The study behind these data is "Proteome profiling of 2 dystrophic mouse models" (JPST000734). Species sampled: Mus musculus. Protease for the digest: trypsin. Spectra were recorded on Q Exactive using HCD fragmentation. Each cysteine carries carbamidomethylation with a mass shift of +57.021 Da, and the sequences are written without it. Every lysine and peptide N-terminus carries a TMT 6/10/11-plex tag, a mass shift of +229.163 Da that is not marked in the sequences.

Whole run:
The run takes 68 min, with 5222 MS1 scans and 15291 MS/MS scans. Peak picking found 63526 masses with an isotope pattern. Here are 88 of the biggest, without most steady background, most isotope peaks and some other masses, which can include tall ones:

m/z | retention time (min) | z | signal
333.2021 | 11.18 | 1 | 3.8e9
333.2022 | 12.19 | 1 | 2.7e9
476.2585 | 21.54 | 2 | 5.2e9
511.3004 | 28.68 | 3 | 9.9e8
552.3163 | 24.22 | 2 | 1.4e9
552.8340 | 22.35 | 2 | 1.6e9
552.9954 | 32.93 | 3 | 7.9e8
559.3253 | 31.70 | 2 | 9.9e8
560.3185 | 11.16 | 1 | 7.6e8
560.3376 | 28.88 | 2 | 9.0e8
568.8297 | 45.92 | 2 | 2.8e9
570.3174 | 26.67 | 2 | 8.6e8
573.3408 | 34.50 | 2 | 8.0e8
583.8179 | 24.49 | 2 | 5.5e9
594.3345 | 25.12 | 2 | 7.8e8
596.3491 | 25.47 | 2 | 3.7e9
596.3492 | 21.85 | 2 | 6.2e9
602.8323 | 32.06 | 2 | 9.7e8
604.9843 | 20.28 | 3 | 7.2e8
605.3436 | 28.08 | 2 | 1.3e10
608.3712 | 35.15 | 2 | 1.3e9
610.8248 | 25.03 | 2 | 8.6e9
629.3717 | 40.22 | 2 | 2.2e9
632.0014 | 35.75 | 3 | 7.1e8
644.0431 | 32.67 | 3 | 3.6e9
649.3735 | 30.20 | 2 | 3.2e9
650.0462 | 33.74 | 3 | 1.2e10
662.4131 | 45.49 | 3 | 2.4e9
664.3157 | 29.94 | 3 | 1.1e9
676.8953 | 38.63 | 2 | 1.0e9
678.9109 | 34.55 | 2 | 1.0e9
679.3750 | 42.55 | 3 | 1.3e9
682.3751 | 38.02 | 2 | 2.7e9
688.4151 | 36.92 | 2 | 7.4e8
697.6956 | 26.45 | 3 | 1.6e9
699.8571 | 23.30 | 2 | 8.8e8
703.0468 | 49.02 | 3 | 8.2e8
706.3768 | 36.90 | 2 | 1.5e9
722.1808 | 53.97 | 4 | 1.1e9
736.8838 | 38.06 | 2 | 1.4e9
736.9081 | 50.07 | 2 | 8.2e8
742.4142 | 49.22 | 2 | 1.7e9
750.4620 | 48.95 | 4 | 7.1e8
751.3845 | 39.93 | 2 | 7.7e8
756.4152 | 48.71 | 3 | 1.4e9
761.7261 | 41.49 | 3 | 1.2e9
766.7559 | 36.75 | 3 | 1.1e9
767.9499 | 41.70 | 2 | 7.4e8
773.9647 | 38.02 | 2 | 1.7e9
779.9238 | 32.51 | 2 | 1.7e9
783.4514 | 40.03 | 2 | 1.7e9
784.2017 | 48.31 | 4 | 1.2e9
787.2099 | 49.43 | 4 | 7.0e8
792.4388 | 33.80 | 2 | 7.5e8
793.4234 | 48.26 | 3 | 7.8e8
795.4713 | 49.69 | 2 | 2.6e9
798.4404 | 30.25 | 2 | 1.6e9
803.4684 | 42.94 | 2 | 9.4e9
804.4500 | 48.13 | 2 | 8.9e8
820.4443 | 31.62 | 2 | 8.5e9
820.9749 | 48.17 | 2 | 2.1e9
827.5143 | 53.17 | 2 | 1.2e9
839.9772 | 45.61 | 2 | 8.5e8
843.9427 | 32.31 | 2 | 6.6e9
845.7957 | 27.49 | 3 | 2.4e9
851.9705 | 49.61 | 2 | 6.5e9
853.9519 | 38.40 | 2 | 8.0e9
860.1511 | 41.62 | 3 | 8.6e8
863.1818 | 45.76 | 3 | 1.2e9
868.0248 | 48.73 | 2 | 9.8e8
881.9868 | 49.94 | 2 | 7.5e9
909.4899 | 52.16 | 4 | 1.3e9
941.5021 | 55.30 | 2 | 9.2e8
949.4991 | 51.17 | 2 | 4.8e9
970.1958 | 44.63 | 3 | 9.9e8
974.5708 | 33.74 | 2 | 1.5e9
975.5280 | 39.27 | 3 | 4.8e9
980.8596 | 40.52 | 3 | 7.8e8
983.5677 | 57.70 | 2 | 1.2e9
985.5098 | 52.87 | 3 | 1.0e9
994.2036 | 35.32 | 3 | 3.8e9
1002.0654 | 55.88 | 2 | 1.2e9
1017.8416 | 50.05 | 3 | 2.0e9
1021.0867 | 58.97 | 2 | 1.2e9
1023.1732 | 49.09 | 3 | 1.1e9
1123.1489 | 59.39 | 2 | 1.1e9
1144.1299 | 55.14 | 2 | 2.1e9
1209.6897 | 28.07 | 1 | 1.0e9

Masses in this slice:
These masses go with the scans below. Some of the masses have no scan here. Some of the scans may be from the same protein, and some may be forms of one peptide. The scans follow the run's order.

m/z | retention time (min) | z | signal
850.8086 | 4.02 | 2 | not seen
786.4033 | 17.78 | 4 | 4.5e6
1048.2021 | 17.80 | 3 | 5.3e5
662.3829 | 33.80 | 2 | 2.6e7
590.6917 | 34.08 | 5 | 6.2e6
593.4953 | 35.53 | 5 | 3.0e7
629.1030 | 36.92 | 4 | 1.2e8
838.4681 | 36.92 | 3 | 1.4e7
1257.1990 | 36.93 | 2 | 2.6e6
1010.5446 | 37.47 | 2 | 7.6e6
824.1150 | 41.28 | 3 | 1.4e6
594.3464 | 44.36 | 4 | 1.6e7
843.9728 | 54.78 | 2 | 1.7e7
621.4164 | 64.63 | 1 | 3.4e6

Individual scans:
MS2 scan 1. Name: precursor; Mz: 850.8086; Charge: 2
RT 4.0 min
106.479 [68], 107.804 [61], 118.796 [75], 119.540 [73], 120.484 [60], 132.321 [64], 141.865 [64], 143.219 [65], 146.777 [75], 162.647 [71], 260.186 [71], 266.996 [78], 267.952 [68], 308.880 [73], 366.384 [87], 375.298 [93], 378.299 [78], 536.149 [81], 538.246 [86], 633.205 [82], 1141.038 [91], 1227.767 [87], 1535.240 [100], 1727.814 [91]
Peak labels: none
Assignment: unassigned

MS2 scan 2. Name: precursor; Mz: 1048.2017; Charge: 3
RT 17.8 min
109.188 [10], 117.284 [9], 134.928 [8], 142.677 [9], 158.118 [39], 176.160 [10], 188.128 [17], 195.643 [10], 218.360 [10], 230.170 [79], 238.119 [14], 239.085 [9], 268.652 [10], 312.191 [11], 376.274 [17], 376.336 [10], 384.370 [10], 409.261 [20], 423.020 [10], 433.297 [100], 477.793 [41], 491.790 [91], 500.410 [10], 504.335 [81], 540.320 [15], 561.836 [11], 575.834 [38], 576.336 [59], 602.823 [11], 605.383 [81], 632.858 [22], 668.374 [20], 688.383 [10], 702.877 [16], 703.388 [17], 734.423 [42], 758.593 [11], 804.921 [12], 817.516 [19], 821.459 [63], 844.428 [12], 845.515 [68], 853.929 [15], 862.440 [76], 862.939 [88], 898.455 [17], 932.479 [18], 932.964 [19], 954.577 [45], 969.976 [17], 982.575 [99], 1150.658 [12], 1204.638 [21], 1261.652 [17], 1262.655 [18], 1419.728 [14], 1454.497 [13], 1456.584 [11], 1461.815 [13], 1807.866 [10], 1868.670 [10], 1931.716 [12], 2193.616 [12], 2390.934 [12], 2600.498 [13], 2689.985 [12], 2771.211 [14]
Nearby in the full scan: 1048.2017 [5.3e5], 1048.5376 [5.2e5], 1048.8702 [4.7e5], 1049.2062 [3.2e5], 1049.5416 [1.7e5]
Peak labels: 433.297: y2 | 982.575: b4 | 491.790: b4²⁺ | 862.939: b13²⁺ M+1 | 504.335: y3 | 605.383: y4 | 230.170: intact tag | 862.440: b13²⁺ | 845.515: b3 | 821.459: y6 | 954.577: a4 | 734.423: y5 | 575.834: b6²⁺ | 632.858: b8²⁺ | 1204.638: y10 | 668.374: b9²⁺ | 817.516: a3 | 932.964: b15-NH3²⁺ | 932.479: y7-NH3 | 1262.655: y11 M+1 | 703.388: b10-NH3²⁺ | 376.274: y1 | 1261.652: y11 | 969.976: b16²⁺ | 702.877: b10-H2O²⁺ | 540.320: b5²⁺ | 853.929: b13-NH3²⁺ | 1419.728: y13 | 804.921: b12²⁺ | 1150.658: b6 | 602.823: y10²⁺ | 1807.866: y17
Assignment: EKEHPAGGASGEDASGPGTQSETAGK
Conf.: 0.99
Protein: Nuclear mitotic apparatus protein 1 (Numa1, E9Q7G0)

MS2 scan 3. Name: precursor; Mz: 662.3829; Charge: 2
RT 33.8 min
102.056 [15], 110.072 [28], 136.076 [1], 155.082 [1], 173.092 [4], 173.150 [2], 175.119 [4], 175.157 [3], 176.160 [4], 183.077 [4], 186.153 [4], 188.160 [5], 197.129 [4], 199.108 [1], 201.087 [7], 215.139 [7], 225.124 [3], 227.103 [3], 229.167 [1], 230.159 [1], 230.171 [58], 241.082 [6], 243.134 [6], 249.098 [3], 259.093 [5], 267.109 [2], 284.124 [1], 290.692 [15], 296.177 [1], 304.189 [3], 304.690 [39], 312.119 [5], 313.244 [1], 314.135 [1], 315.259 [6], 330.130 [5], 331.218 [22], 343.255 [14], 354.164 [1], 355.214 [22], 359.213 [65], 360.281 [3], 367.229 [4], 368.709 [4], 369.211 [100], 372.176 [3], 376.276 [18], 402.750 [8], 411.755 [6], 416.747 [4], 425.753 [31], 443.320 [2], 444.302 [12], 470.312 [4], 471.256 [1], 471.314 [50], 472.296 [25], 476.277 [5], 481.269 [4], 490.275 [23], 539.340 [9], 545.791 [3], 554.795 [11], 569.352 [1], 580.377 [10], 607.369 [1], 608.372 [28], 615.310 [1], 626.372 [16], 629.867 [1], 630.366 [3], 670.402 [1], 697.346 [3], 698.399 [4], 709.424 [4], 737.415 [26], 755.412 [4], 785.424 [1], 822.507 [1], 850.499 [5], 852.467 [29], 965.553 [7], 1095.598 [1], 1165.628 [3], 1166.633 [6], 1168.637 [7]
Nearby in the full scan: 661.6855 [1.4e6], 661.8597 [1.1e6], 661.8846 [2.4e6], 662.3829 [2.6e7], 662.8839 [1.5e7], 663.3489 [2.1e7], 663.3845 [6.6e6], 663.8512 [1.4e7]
Peak labels: 359.213: b1 | 230.171: intact tag | 852.467: y5 | 472.296: b2 | 331.218: a1 | 376.276: y1 | 626.372: y3 | 102.056: imm(E) | 444.302: a2 | 539.340: y2 | 965.553: y6 | 698.399: b4 | 755.412: y4 | 227.103: int PE | 314.135: int PES | 785.424: b5 | 569.352: b3 | 136.076: imm(Y) | 670.402: a4 | 199.108: int PE-CO
Assignment: ELPESYK
Conf.: 0.99
Protein: Nucleoside diphosphate-linked moiety X motif 6 (Nudt6, Q8CH40)

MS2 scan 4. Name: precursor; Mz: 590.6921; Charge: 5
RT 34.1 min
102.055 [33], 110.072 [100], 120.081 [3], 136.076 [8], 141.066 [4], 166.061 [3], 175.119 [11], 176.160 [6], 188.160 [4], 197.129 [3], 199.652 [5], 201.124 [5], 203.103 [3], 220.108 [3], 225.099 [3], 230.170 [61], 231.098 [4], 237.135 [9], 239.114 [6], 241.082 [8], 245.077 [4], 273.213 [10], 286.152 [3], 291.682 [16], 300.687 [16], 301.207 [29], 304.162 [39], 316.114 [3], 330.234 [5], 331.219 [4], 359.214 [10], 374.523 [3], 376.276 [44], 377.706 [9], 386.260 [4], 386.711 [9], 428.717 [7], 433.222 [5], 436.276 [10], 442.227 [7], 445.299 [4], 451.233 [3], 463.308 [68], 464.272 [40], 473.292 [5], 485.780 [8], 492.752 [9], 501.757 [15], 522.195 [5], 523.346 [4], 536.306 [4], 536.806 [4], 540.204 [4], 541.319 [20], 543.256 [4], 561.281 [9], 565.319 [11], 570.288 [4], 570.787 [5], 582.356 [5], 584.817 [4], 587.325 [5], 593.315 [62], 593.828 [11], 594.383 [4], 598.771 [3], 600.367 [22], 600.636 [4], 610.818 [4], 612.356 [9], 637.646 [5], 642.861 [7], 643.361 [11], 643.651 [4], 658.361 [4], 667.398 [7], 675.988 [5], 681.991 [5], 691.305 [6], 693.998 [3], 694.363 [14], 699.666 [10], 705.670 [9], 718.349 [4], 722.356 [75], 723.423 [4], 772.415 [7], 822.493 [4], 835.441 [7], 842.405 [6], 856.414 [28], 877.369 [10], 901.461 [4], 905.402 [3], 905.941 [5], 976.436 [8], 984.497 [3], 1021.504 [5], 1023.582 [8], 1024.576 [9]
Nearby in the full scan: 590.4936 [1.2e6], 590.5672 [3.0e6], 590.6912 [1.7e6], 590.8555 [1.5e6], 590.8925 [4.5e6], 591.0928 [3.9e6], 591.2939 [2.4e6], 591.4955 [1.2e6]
Peak labels: 110.072: imm(H) | 722.356: b4 | 463.308: y2 | 593.315: b3 | 230.170: intact tag | 376.276: y1 | 464.272: b2 | 102.055: imm(E) | 301.207: b1 | 600.367: y3 | 291.682: y3-H2O²⁺ | 300.687: y3²⁺ | 501.757: y7²⁺ | 694.363: a4 | 565.319: a3 | 273.213: a1 | 436.276: a2 | 237.135: int VH | 492.752: y7-H2O²⁺ | 386.711: y5²⁺ | 377.706: y5-H2O²⁺ | 705.670: y16³⁺ | 561.281: y8-H2O²⁺ | 136.076: imm(Y) | 772.415: y5 | 442.227: y6-H2O²⁺ | 835.441: b5 | 239.114: int HT | 905.941: b13²⁺ | 681.991: y15³⁺ | 582.356: y3-H2O | 433.222: int ERF | 570.787: y8²⁺ M+1 | 1021.504: b7 | 445.299: y2-H2O | 901.461: y6 | 570.288: y8²⁺ | 600.636: y13³⁺ | 245.077: int DE | 610.818: y9-H2O²⁺ | 231.098: int TE | 643.651: y14³⁺ | 718.349: b10²⁺ | 286.152: int ER | 203.103: int TE-CO | 225.099: int HS | 316.114: int ADE | 120.081: imm(F) | 451.233: y6²⁺ | 984.497: y7-H2O
Assignment: AYEEIADEERFEVHTEGDHSK
Conf.: 0.99
Protein: Myomesin 2 (Myom2, Q14BI5)

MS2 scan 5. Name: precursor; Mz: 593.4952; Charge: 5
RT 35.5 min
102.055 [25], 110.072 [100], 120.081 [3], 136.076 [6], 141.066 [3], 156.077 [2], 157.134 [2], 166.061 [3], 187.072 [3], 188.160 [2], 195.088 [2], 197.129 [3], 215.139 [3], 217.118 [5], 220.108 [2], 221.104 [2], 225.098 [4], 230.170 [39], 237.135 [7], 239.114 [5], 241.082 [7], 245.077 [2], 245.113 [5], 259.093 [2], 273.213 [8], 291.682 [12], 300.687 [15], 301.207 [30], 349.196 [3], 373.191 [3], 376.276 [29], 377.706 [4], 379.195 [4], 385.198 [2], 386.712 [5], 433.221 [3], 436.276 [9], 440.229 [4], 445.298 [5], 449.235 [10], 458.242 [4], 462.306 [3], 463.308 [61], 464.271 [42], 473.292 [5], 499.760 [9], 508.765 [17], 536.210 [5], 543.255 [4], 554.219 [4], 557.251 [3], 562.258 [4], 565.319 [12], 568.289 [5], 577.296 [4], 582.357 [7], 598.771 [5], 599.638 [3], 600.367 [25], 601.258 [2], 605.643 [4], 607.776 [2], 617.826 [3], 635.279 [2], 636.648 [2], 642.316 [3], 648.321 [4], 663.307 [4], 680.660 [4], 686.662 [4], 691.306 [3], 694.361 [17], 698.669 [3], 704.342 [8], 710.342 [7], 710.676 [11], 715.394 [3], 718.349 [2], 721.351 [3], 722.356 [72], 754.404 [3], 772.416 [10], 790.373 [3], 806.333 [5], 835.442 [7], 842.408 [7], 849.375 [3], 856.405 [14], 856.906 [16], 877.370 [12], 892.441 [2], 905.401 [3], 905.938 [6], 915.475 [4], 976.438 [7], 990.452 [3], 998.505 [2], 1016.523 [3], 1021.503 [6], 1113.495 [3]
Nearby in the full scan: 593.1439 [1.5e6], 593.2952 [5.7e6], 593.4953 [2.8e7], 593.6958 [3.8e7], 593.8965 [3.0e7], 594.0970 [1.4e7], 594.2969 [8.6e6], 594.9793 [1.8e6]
Relative to scan 4, this peptide measures about 14.02 Da heavier. The peaks in common include that scan's b10²⁺, b13²⁺, y1, y2, y3, y3²⁺, y5 and y5²⁺. Shifted by that mass, divided by the ion's charge: scan 4's y6 to 915.475, y6²⁺ to 458.242, y7²⁺ to 508.765, y8²⁺ to 577.296, y14³⁺ to 648.321.
Peak labels: 110.072: imm(H) | 722.356: b4 | 463.308: y2 | 464.271: b2 | 230.170: intact tag | 301.207: b1 | 376.276: y1 | 102.055: imm(E) | 600.367: y3 | 694.361: a4 | 508.765: y7²⁺ | 856.906: b12²⁺ M+1 | 300.687: y3²⁺ | 856.405: b12²⁺ | 291.682: y3-H2O²⁺ | 565.319: a3 | 710.676: y16³⁺ M+1 | 449.235: y6-H2O²⁺ | 772.416: y5 | 436.276: a2 | 499.760: y7-H2O²⁺ | 273.213: a1 | 704.342: b4-H2O | 237.135: int VH | 582.357: y3-H2O | 835.442: b5 | 710.342: y16³⁺ | 241.082: int EE-H2O | 1021.503: b7 | 905.938: b13²⁺ | 136.076: imm(Y) | 386.712: y5²⁺ | 445.298: y2-H2O | 568.289: y8-H2O²⁺ | 239.114: int HT | 217.118: int TE[Methyl]-CO | 245.113: int TE[Methyl] | 648.321: y14³⁺ | 577.296: y8²⁺ | 915.475: y6 | 686.662: y15³⁺ | 377.706: y5-H2O²⁺ | 225.098: int HS | 458.242: y6²⁺ | 433.221: int ERF | 1016.523: y7 | 754.404: y5-H2O | 187.072: int AD | 715.394: y4 | 349.196: y4-H2O²⁺ | 617.826: y9-H2O²⁺ | 120.081: imm(F) | 221.104: int HT-H2O | 385.198: y8³⁺ | 259.093: int EE | 245.077: int DE | 718.349: b10²⁺ | 998.505: y7-H2O
Assignment: AYEEIADEERFEVHTE[Methyl]GDHSK
Conf.: 0.90
Protein: Myomesin 2 (Myom2, Q14BI5)

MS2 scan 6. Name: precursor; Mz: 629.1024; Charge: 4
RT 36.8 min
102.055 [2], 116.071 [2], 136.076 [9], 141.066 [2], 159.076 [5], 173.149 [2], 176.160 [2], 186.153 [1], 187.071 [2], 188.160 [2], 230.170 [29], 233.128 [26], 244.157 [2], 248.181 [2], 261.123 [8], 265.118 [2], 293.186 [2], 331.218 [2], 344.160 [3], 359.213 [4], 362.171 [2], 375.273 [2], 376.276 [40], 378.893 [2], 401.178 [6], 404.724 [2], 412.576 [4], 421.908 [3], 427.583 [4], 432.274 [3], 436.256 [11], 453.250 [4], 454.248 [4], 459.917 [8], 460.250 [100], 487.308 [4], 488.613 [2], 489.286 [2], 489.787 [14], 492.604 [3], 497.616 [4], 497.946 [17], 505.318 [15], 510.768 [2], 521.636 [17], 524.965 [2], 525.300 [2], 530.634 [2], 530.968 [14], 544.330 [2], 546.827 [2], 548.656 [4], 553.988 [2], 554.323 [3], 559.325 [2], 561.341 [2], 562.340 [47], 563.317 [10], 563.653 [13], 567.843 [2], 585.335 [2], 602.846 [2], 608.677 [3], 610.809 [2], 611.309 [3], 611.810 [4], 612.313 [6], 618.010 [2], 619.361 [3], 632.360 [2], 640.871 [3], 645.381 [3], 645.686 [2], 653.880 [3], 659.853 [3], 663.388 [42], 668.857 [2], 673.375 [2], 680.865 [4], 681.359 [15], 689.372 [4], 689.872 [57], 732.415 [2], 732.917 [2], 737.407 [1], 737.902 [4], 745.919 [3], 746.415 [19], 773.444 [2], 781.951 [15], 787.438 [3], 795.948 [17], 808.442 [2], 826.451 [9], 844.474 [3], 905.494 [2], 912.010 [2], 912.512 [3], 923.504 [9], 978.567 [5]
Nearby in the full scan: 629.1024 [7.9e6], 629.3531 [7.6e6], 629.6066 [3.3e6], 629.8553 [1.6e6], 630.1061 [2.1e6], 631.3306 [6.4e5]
Peak labels: 460.250: b7³⁺ | 689.872: b7²⁺ | 562.340: y3 | 663.388: y4 | 376.276: y1 | 230.170: intact tag | 233.128: int PY-CO | 746.415: b8²⁺ | 795.948: b9²⁺ | 497.946: b8³⁺ | 505.318: y2 | 681.359: b7-NH3²⁺ | 489.787: b4²⁺ | 530.968: b9³⁺ | 563.653: b10³⁺ M+1 | 563.317: b10³⁺ | 826.451: y5 | 923.504: y6 | 136.076: imm(Y) | 261.123: int PY | 401.178: int DRE | 159.076: int TG | 978.567: b4 | 680.865: b7-H2O²⁺ | 487.308: y2-H2O | 359.213: b1 | 453.250: y6-H2O²⁺ | 737.902: b8-NH3²⁺ | 432.274: b3²⁺ | 645.381: y4-H2O | 844.474: b10²⁺ | 344.160: int PYT-H2O | 787.438: b9-NH3²⁺ | 421.908: b6³⁺ | 102.055: imm(E) | 141.066: int TG-H2O | 244.157: y2-H2O²⁺ | 808.442: y5-H2O | 905.494: y6-H2O | 544.330: y3-H2O | 632.360: b6²⁺ | 362.171: int PYT | 378.893: b5³⁺ | 559.325: b5-NH3²⁺ | 404.724: y5-H2O²⁺ | 265.118: int YT | 187.071: int GE | 331.218: a1 | 567.843: b5²⁺ | 737.407: b8-H2O²⁺
Assignment: EFKDREDLVPYTGEK
Conf.: 0.99
Protein: Tropomodulin-1 (Tmod1, P49813)

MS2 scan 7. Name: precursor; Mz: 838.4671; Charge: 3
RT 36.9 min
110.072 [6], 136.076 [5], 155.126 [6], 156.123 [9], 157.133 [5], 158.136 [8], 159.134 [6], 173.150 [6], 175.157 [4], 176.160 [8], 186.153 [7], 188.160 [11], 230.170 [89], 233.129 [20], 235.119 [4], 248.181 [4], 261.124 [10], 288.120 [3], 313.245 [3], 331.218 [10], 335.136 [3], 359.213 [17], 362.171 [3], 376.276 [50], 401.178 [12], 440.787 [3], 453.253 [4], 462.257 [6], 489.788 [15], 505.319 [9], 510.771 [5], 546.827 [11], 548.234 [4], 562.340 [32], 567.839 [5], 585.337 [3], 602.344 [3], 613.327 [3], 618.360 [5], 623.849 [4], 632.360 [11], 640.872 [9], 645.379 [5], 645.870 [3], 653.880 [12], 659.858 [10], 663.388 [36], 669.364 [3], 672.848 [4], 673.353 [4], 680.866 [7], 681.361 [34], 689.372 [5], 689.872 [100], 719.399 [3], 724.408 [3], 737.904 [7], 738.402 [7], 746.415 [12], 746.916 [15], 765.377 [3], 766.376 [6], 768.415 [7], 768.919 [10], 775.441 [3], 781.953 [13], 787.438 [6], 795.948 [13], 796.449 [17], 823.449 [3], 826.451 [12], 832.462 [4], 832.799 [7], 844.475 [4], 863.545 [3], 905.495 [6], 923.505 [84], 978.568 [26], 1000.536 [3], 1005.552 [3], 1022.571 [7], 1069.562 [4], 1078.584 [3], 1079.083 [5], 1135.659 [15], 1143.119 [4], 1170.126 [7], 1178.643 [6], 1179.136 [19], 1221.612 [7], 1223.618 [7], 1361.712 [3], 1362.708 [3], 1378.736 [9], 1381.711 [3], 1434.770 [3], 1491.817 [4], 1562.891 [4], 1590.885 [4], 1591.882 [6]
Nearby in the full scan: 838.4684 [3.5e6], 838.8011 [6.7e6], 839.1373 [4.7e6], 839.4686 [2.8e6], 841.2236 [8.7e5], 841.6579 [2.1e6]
The same neutral mass as scan 6, in a different charge state and at about the same time. Shared peaks include scan 6's b9²⁺, b10²⁺, y1, y2, y3, y4, y5 and y6.
Peak labels: 689.872: b7²⁺ | 230.170: intact tag | 923.505: y6 | 376.276: y1 | 663.388: y4 | 681.361: b7-NH3²⁺ | 562.340: y3 | 978.568: b4 | 233.129: int PY-CO | 359.213: b1 | 796.449: b9²⁺ M+1 | 746.916: b8²⁺ M+1 | 489.788: b4²⁺ | 1135.659: y8 | 795.948: b9²⁺ | 401.178: int DRE | 746.415: b8²⁺ | 826.451: y5 | 632.360: b6²⁺ | 768.919: y11²⁺ M+1 | 261.124: int PY | 331.218: a1 | 505.319: y2 | 1378.736: b7 | 832.799: parent-NH3³⁺ | 680.866: b7-H2O²⁺ | 738.402: b8-NH3²⁺ M+1 | 768.415: y11²⁺ | 737.904: b8-NH3²⁺ | 1022.571: y7 | 1591.882: b9 M+1 | 905.495: y6-H2O | 462.257: y6²⁺ | 787.438: b9-NH3²⁺ | 136.076: imm(Y) | 567.839: b5²⁺ | 645.379: y4-H2O | 548.234: int PYTGE | 1590.885: b9 | 453.253: y6-H2O²⁺ | 1562.891: a9 | 1069.562: b14²⁺ | 844.475: b10²⁺ | 623.849: b6-NH3²⁺ | 832.462: parent-H2O³⁺ | 1491.817: b8 | 1362.708: y10-NH3 | 1361.712: b7-NH3 | 362.171: int PYT | 288.120: int TGE | 863.545: b3 | 1005.552: y7-NH3
Assignment: EFKDREDLVPYTGEK
Conf.: 0.99
Protein: Tropomodulin-1 (Tmod1, P49813)

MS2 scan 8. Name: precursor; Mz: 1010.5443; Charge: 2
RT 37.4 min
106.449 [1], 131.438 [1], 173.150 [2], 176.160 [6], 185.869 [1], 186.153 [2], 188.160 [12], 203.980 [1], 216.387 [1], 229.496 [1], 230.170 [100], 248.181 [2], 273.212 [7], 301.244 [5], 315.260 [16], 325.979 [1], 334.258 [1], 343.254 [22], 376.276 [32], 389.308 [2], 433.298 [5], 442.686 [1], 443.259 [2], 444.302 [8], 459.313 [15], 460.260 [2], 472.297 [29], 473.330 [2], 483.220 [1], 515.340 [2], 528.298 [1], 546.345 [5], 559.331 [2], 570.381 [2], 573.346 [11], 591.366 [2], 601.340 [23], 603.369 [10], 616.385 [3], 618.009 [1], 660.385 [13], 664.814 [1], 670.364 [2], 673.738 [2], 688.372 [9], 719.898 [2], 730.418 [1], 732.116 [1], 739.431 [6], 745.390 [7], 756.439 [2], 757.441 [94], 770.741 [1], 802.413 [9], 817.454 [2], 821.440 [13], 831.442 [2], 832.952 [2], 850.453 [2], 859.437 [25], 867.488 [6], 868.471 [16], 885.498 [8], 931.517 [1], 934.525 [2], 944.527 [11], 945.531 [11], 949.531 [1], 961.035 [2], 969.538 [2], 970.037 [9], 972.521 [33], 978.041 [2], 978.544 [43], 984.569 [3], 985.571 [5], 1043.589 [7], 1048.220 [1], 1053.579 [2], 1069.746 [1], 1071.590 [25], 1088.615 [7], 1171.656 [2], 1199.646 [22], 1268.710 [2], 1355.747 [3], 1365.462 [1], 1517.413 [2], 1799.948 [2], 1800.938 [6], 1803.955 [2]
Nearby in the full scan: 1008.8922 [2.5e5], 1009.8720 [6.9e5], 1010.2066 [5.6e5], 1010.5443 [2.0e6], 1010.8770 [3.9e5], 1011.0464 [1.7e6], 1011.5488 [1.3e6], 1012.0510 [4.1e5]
Peak labels: 230.170: intact tag | 757.441: y6-CH4SO | 978.544: parent-CH4SO²⁺ | 972.521: b8 | 376.276: y1 | 472.297: b2 | 1071.590: b9 | 859.437: b7 | 601.340: b3 | 343.254: b1 | 1199.646: b10 | 315.260: a1 | 459.313: y2-CH4SO | 660.385: y5-CH4SO | 821.440: y6 | 573.346: a3 | 945.531: a8 M+1 | 944.527: a8 | 603.369: y4-CH4SO | 688.372: b4 | 802.413: b6 | 444.302: a2 | 885.498: y7-CH4SO | 1043.589: a9 | 745.390: b5 | 546.345: y3-CH4SO | 984.569: y8-CH4SO | 1355.747: y13-CH4SO | 1171.656: a10 | 831.442: a7 | 1053.579: b9-H2O | 1268.710: y12-CH4SO | 670.364: b4-H2O
Assignment: LEESGGGLVQPGGSM[Oxidation]K
Conf.: 0.50
Could also be: IEESGGGLVQPGGSM[Oxidation]K (0.50)
The sequence fits with Ile and with Leu.
Protein: Ig heavy chain V-III region A4 (P01796)

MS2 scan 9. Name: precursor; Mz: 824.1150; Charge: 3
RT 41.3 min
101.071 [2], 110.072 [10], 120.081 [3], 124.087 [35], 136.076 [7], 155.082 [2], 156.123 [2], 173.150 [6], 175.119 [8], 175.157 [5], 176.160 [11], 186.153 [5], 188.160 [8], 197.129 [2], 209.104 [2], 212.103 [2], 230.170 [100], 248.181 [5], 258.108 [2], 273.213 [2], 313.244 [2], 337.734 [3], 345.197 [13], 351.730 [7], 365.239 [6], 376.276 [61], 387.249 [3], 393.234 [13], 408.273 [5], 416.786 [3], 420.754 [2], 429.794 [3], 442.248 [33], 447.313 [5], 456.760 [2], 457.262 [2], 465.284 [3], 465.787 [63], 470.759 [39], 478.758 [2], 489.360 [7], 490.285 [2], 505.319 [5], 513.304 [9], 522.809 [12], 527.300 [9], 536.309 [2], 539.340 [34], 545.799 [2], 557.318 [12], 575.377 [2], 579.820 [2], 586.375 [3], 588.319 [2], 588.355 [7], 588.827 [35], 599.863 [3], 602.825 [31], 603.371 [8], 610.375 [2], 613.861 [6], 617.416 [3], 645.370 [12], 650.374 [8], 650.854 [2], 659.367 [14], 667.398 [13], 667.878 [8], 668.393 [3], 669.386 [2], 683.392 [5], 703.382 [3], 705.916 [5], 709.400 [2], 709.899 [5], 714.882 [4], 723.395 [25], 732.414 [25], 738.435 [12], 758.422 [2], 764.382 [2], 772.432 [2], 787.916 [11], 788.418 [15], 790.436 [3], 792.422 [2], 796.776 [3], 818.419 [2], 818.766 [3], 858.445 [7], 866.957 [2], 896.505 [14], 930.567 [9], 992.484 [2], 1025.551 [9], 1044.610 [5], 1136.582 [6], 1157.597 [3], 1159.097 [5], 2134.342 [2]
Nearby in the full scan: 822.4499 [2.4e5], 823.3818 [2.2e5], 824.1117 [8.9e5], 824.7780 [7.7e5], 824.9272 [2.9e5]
Peak labels: 230.170: intact tag | 465.787: b4²⁺ | 376.276: y1 | 539.340: y2 | 602.825: b6²⁺ | 723.395: b8²⁺ | 788.418: b9²⁺ M+1 | 659.367: b7²⁺ | 896.505: y6 | 345.197: b1 | 667.398: y3 | 738.435: y4 | 522.809: b5²⁺ | 787.916: b9²⁺ | 1025.551: y7 | 930.567: b4 | 650.374: y3-NH3 | 136.076: imm(Y) | 351.730: b2²⁺ | 858.445: b11-NH3²⁺ | 1136.582: y8-NH3 | 408.273: b3²⁺ | 1044.610: b5 | 714.882: b8-NH3²⁺ | 586.375: int KLD | 866.957: b11²⁺ | 650.854: b7-NH3²⁺ | 101.071: imm(Q)
Assignment: DKLDNCLQEASAQYK
Conf.: 0.99
Protein: GH3 domain-containing protein (Ghdc, Q99J23)

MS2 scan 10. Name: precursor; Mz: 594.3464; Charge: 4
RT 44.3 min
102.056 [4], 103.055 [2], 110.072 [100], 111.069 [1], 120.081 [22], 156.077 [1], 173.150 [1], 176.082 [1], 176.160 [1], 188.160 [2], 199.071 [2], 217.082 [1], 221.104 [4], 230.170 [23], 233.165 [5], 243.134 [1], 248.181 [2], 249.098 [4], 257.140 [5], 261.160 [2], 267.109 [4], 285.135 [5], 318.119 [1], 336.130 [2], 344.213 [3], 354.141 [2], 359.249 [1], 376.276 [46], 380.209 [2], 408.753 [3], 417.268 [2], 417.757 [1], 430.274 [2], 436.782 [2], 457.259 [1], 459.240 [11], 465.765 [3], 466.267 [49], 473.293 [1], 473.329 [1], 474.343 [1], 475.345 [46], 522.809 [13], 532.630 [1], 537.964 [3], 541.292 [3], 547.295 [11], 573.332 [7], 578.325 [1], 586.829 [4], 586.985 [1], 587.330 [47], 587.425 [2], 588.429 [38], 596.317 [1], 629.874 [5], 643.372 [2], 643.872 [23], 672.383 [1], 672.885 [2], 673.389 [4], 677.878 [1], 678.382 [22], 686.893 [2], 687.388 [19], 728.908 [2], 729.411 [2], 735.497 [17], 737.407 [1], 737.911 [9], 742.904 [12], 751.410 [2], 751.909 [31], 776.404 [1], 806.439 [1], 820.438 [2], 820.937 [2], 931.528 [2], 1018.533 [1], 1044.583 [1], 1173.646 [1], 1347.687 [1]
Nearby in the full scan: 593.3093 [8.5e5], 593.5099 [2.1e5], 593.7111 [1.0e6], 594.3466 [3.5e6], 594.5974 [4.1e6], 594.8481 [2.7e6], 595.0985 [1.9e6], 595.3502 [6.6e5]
Peak labels: 110.072: imm(H) | 466.267: b4²⁺ | 587.330: b6²⁺ | 475.345: y2 | 376.276: y1 | 588.429: y3 | 751.909: b9²⁺ | 230.170: intact tag | 643.872: b7²⁺ | 678.382: b8-H2O²⁺ | 120.081: imm(F) | 687.388: b8²⁺ | 735.497: y4 | 522.809: b5²⁺ | 742.904: b9-H2O²⁺ | 547.295: b10³⁺ | 459.240: b2 | 233.165: int FL-CO | 285.135: int HF | 257.140: int HF-CO | 249.098: int EH-H2O | 102.056: imm(E) | 267.109: int EH | 408.753: b3²⁺ | 344.213: b1 | 261.160: int FL | 820.937: b10²⁺ M+1 | 336.130: int SEH-H2O | 931.528: b4 | 354.141: int SEH | 820.438: b10²⁺ | 436.782: y5²⁺ | 199.071: int SE-H2O | 473.293: int DK | 578.325: b6-H2O²⁺ | 359.249: y1-NH3 | 1173.646: b6 | 596.317: b11³⁺ | 457.259: b4-H2O²⁺ | 243.134: int IE | 217.082: int SE
Assignment: NDKDIELSEHFLVK
Conf.: 0.99
Protein: Myomesin 2 (Myom2, Q14BI5)

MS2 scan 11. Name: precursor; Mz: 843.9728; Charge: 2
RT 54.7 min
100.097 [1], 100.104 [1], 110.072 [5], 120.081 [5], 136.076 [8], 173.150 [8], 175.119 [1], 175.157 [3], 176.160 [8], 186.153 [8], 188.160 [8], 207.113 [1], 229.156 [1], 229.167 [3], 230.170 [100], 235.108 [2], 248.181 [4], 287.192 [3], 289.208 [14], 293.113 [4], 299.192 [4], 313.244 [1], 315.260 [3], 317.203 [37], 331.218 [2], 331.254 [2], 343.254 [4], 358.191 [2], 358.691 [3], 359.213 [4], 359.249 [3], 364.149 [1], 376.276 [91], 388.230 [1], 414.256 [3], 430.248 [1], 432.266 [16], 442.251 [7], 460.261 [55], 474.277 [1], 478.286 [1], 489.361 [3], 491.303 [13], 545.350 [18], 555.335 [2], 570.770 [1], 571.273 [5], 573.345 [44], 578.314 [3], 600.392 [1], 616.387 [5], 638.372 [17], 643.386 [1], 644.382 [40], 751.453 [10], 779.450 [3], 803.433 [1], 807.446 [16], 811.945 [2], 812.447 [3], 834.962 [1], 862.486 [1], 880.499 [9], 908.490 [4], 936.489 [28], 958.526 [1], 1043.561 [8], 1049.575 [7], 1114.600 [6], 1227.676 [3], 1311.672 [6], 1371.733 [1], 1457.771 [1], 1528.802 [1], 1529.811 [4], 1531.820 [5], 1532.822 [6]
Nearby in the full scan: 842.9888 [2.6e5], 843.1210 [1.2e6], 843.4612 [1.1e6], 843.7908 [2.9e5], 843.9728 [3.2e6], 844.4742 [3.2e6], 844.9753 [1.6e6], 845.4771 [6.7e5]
Peak labels: 230.170: intact tag | 376.276: y1 | 460.261: b2 | 573.345: b3 | 644.382: b4 | 317.203: b1 | 936.489: b6 | 545.350: a3 | 638.372: y3 | 807.446: b5 | 432.266: a2 | 289.208: a1 | 491.303: y2 | 751.453: y4 | 880.499: y5 | 136.076: imm(Y) | 1043.561: y6 | 1049.575: b7 | 442.251: b2-H2O | 1311.672: b9 | 1114.600: y7 | 616.387: a4 | 120.081: imm(F) | 293.113: int YE | 908.490: a6 | 779.450: a5 | 1227.676: y8 | 359.249: y1-NH3 | 555.335: b3-H2O | 235.108: int AY | 862.486: y5-H2O | 834.962: parent-H2O²⁺ | 474.277: y2-NH3 | 364.149: int AYE | 207.113: int AY-CO
Assignment: SE[Methyl]LAYEIFDK
Conf.: 0.90
Protein: Myomesin 2 (Myom2, Q14BI5)

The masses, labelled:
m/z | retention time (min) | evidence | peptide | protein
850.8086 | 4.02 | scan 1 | unassigned | -
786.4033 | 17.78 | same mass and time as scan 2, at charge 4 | EKEHPAGGASGEDASGPGTQSETAGK | Numa1
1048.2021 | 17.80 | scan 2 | EKEHPAGGASGEDASGPGTQSETAGK | Numa1
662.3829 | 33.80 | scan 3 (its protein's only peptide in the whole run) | ELPESYK | Nudt6 (rests on one peptide)
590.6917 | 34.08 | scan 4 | AYEEIADEERFEVHTEGDHSK | Myom2
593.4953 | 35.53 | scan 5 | AYEEIADEERFEVHTE[Methyl]GDHSK | Myom2
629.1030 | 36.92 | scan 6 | EFKDREDLVPYTGEK | Tmod1
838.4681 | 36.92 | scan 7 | EFKDREDLVPYTGEK | Tmod1
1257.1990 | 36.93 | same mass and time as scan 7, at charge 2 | EFKDREDLVPYTGEK | Tmod1
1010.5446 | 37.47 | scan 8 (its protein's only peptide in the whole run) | LEESGGGLVQPGGSM[Oxidation]K (I or L uncertain) | Ig heavy chain V-III region A4 (P01796) (rests on one peptide)
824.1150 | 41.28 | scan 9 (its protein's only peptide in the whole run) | DKLDNCLQEASAQYK | Ghdc (rests on one peptide)
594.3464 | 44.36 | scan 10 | NDKDIELSEHFLVK | Myom2
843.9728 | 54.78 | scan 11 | SE[Methyl]LAYEIFDK | Myom2
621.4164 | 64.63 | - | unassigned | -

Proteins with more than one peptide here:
- Scans 4, 5, 10 and 11: 3 peptides of Myomesin 2 (Myom2, Q14BI5). These scans cover residues 946-966, 1020-1029 and 1381-1394 of its 1463 residues.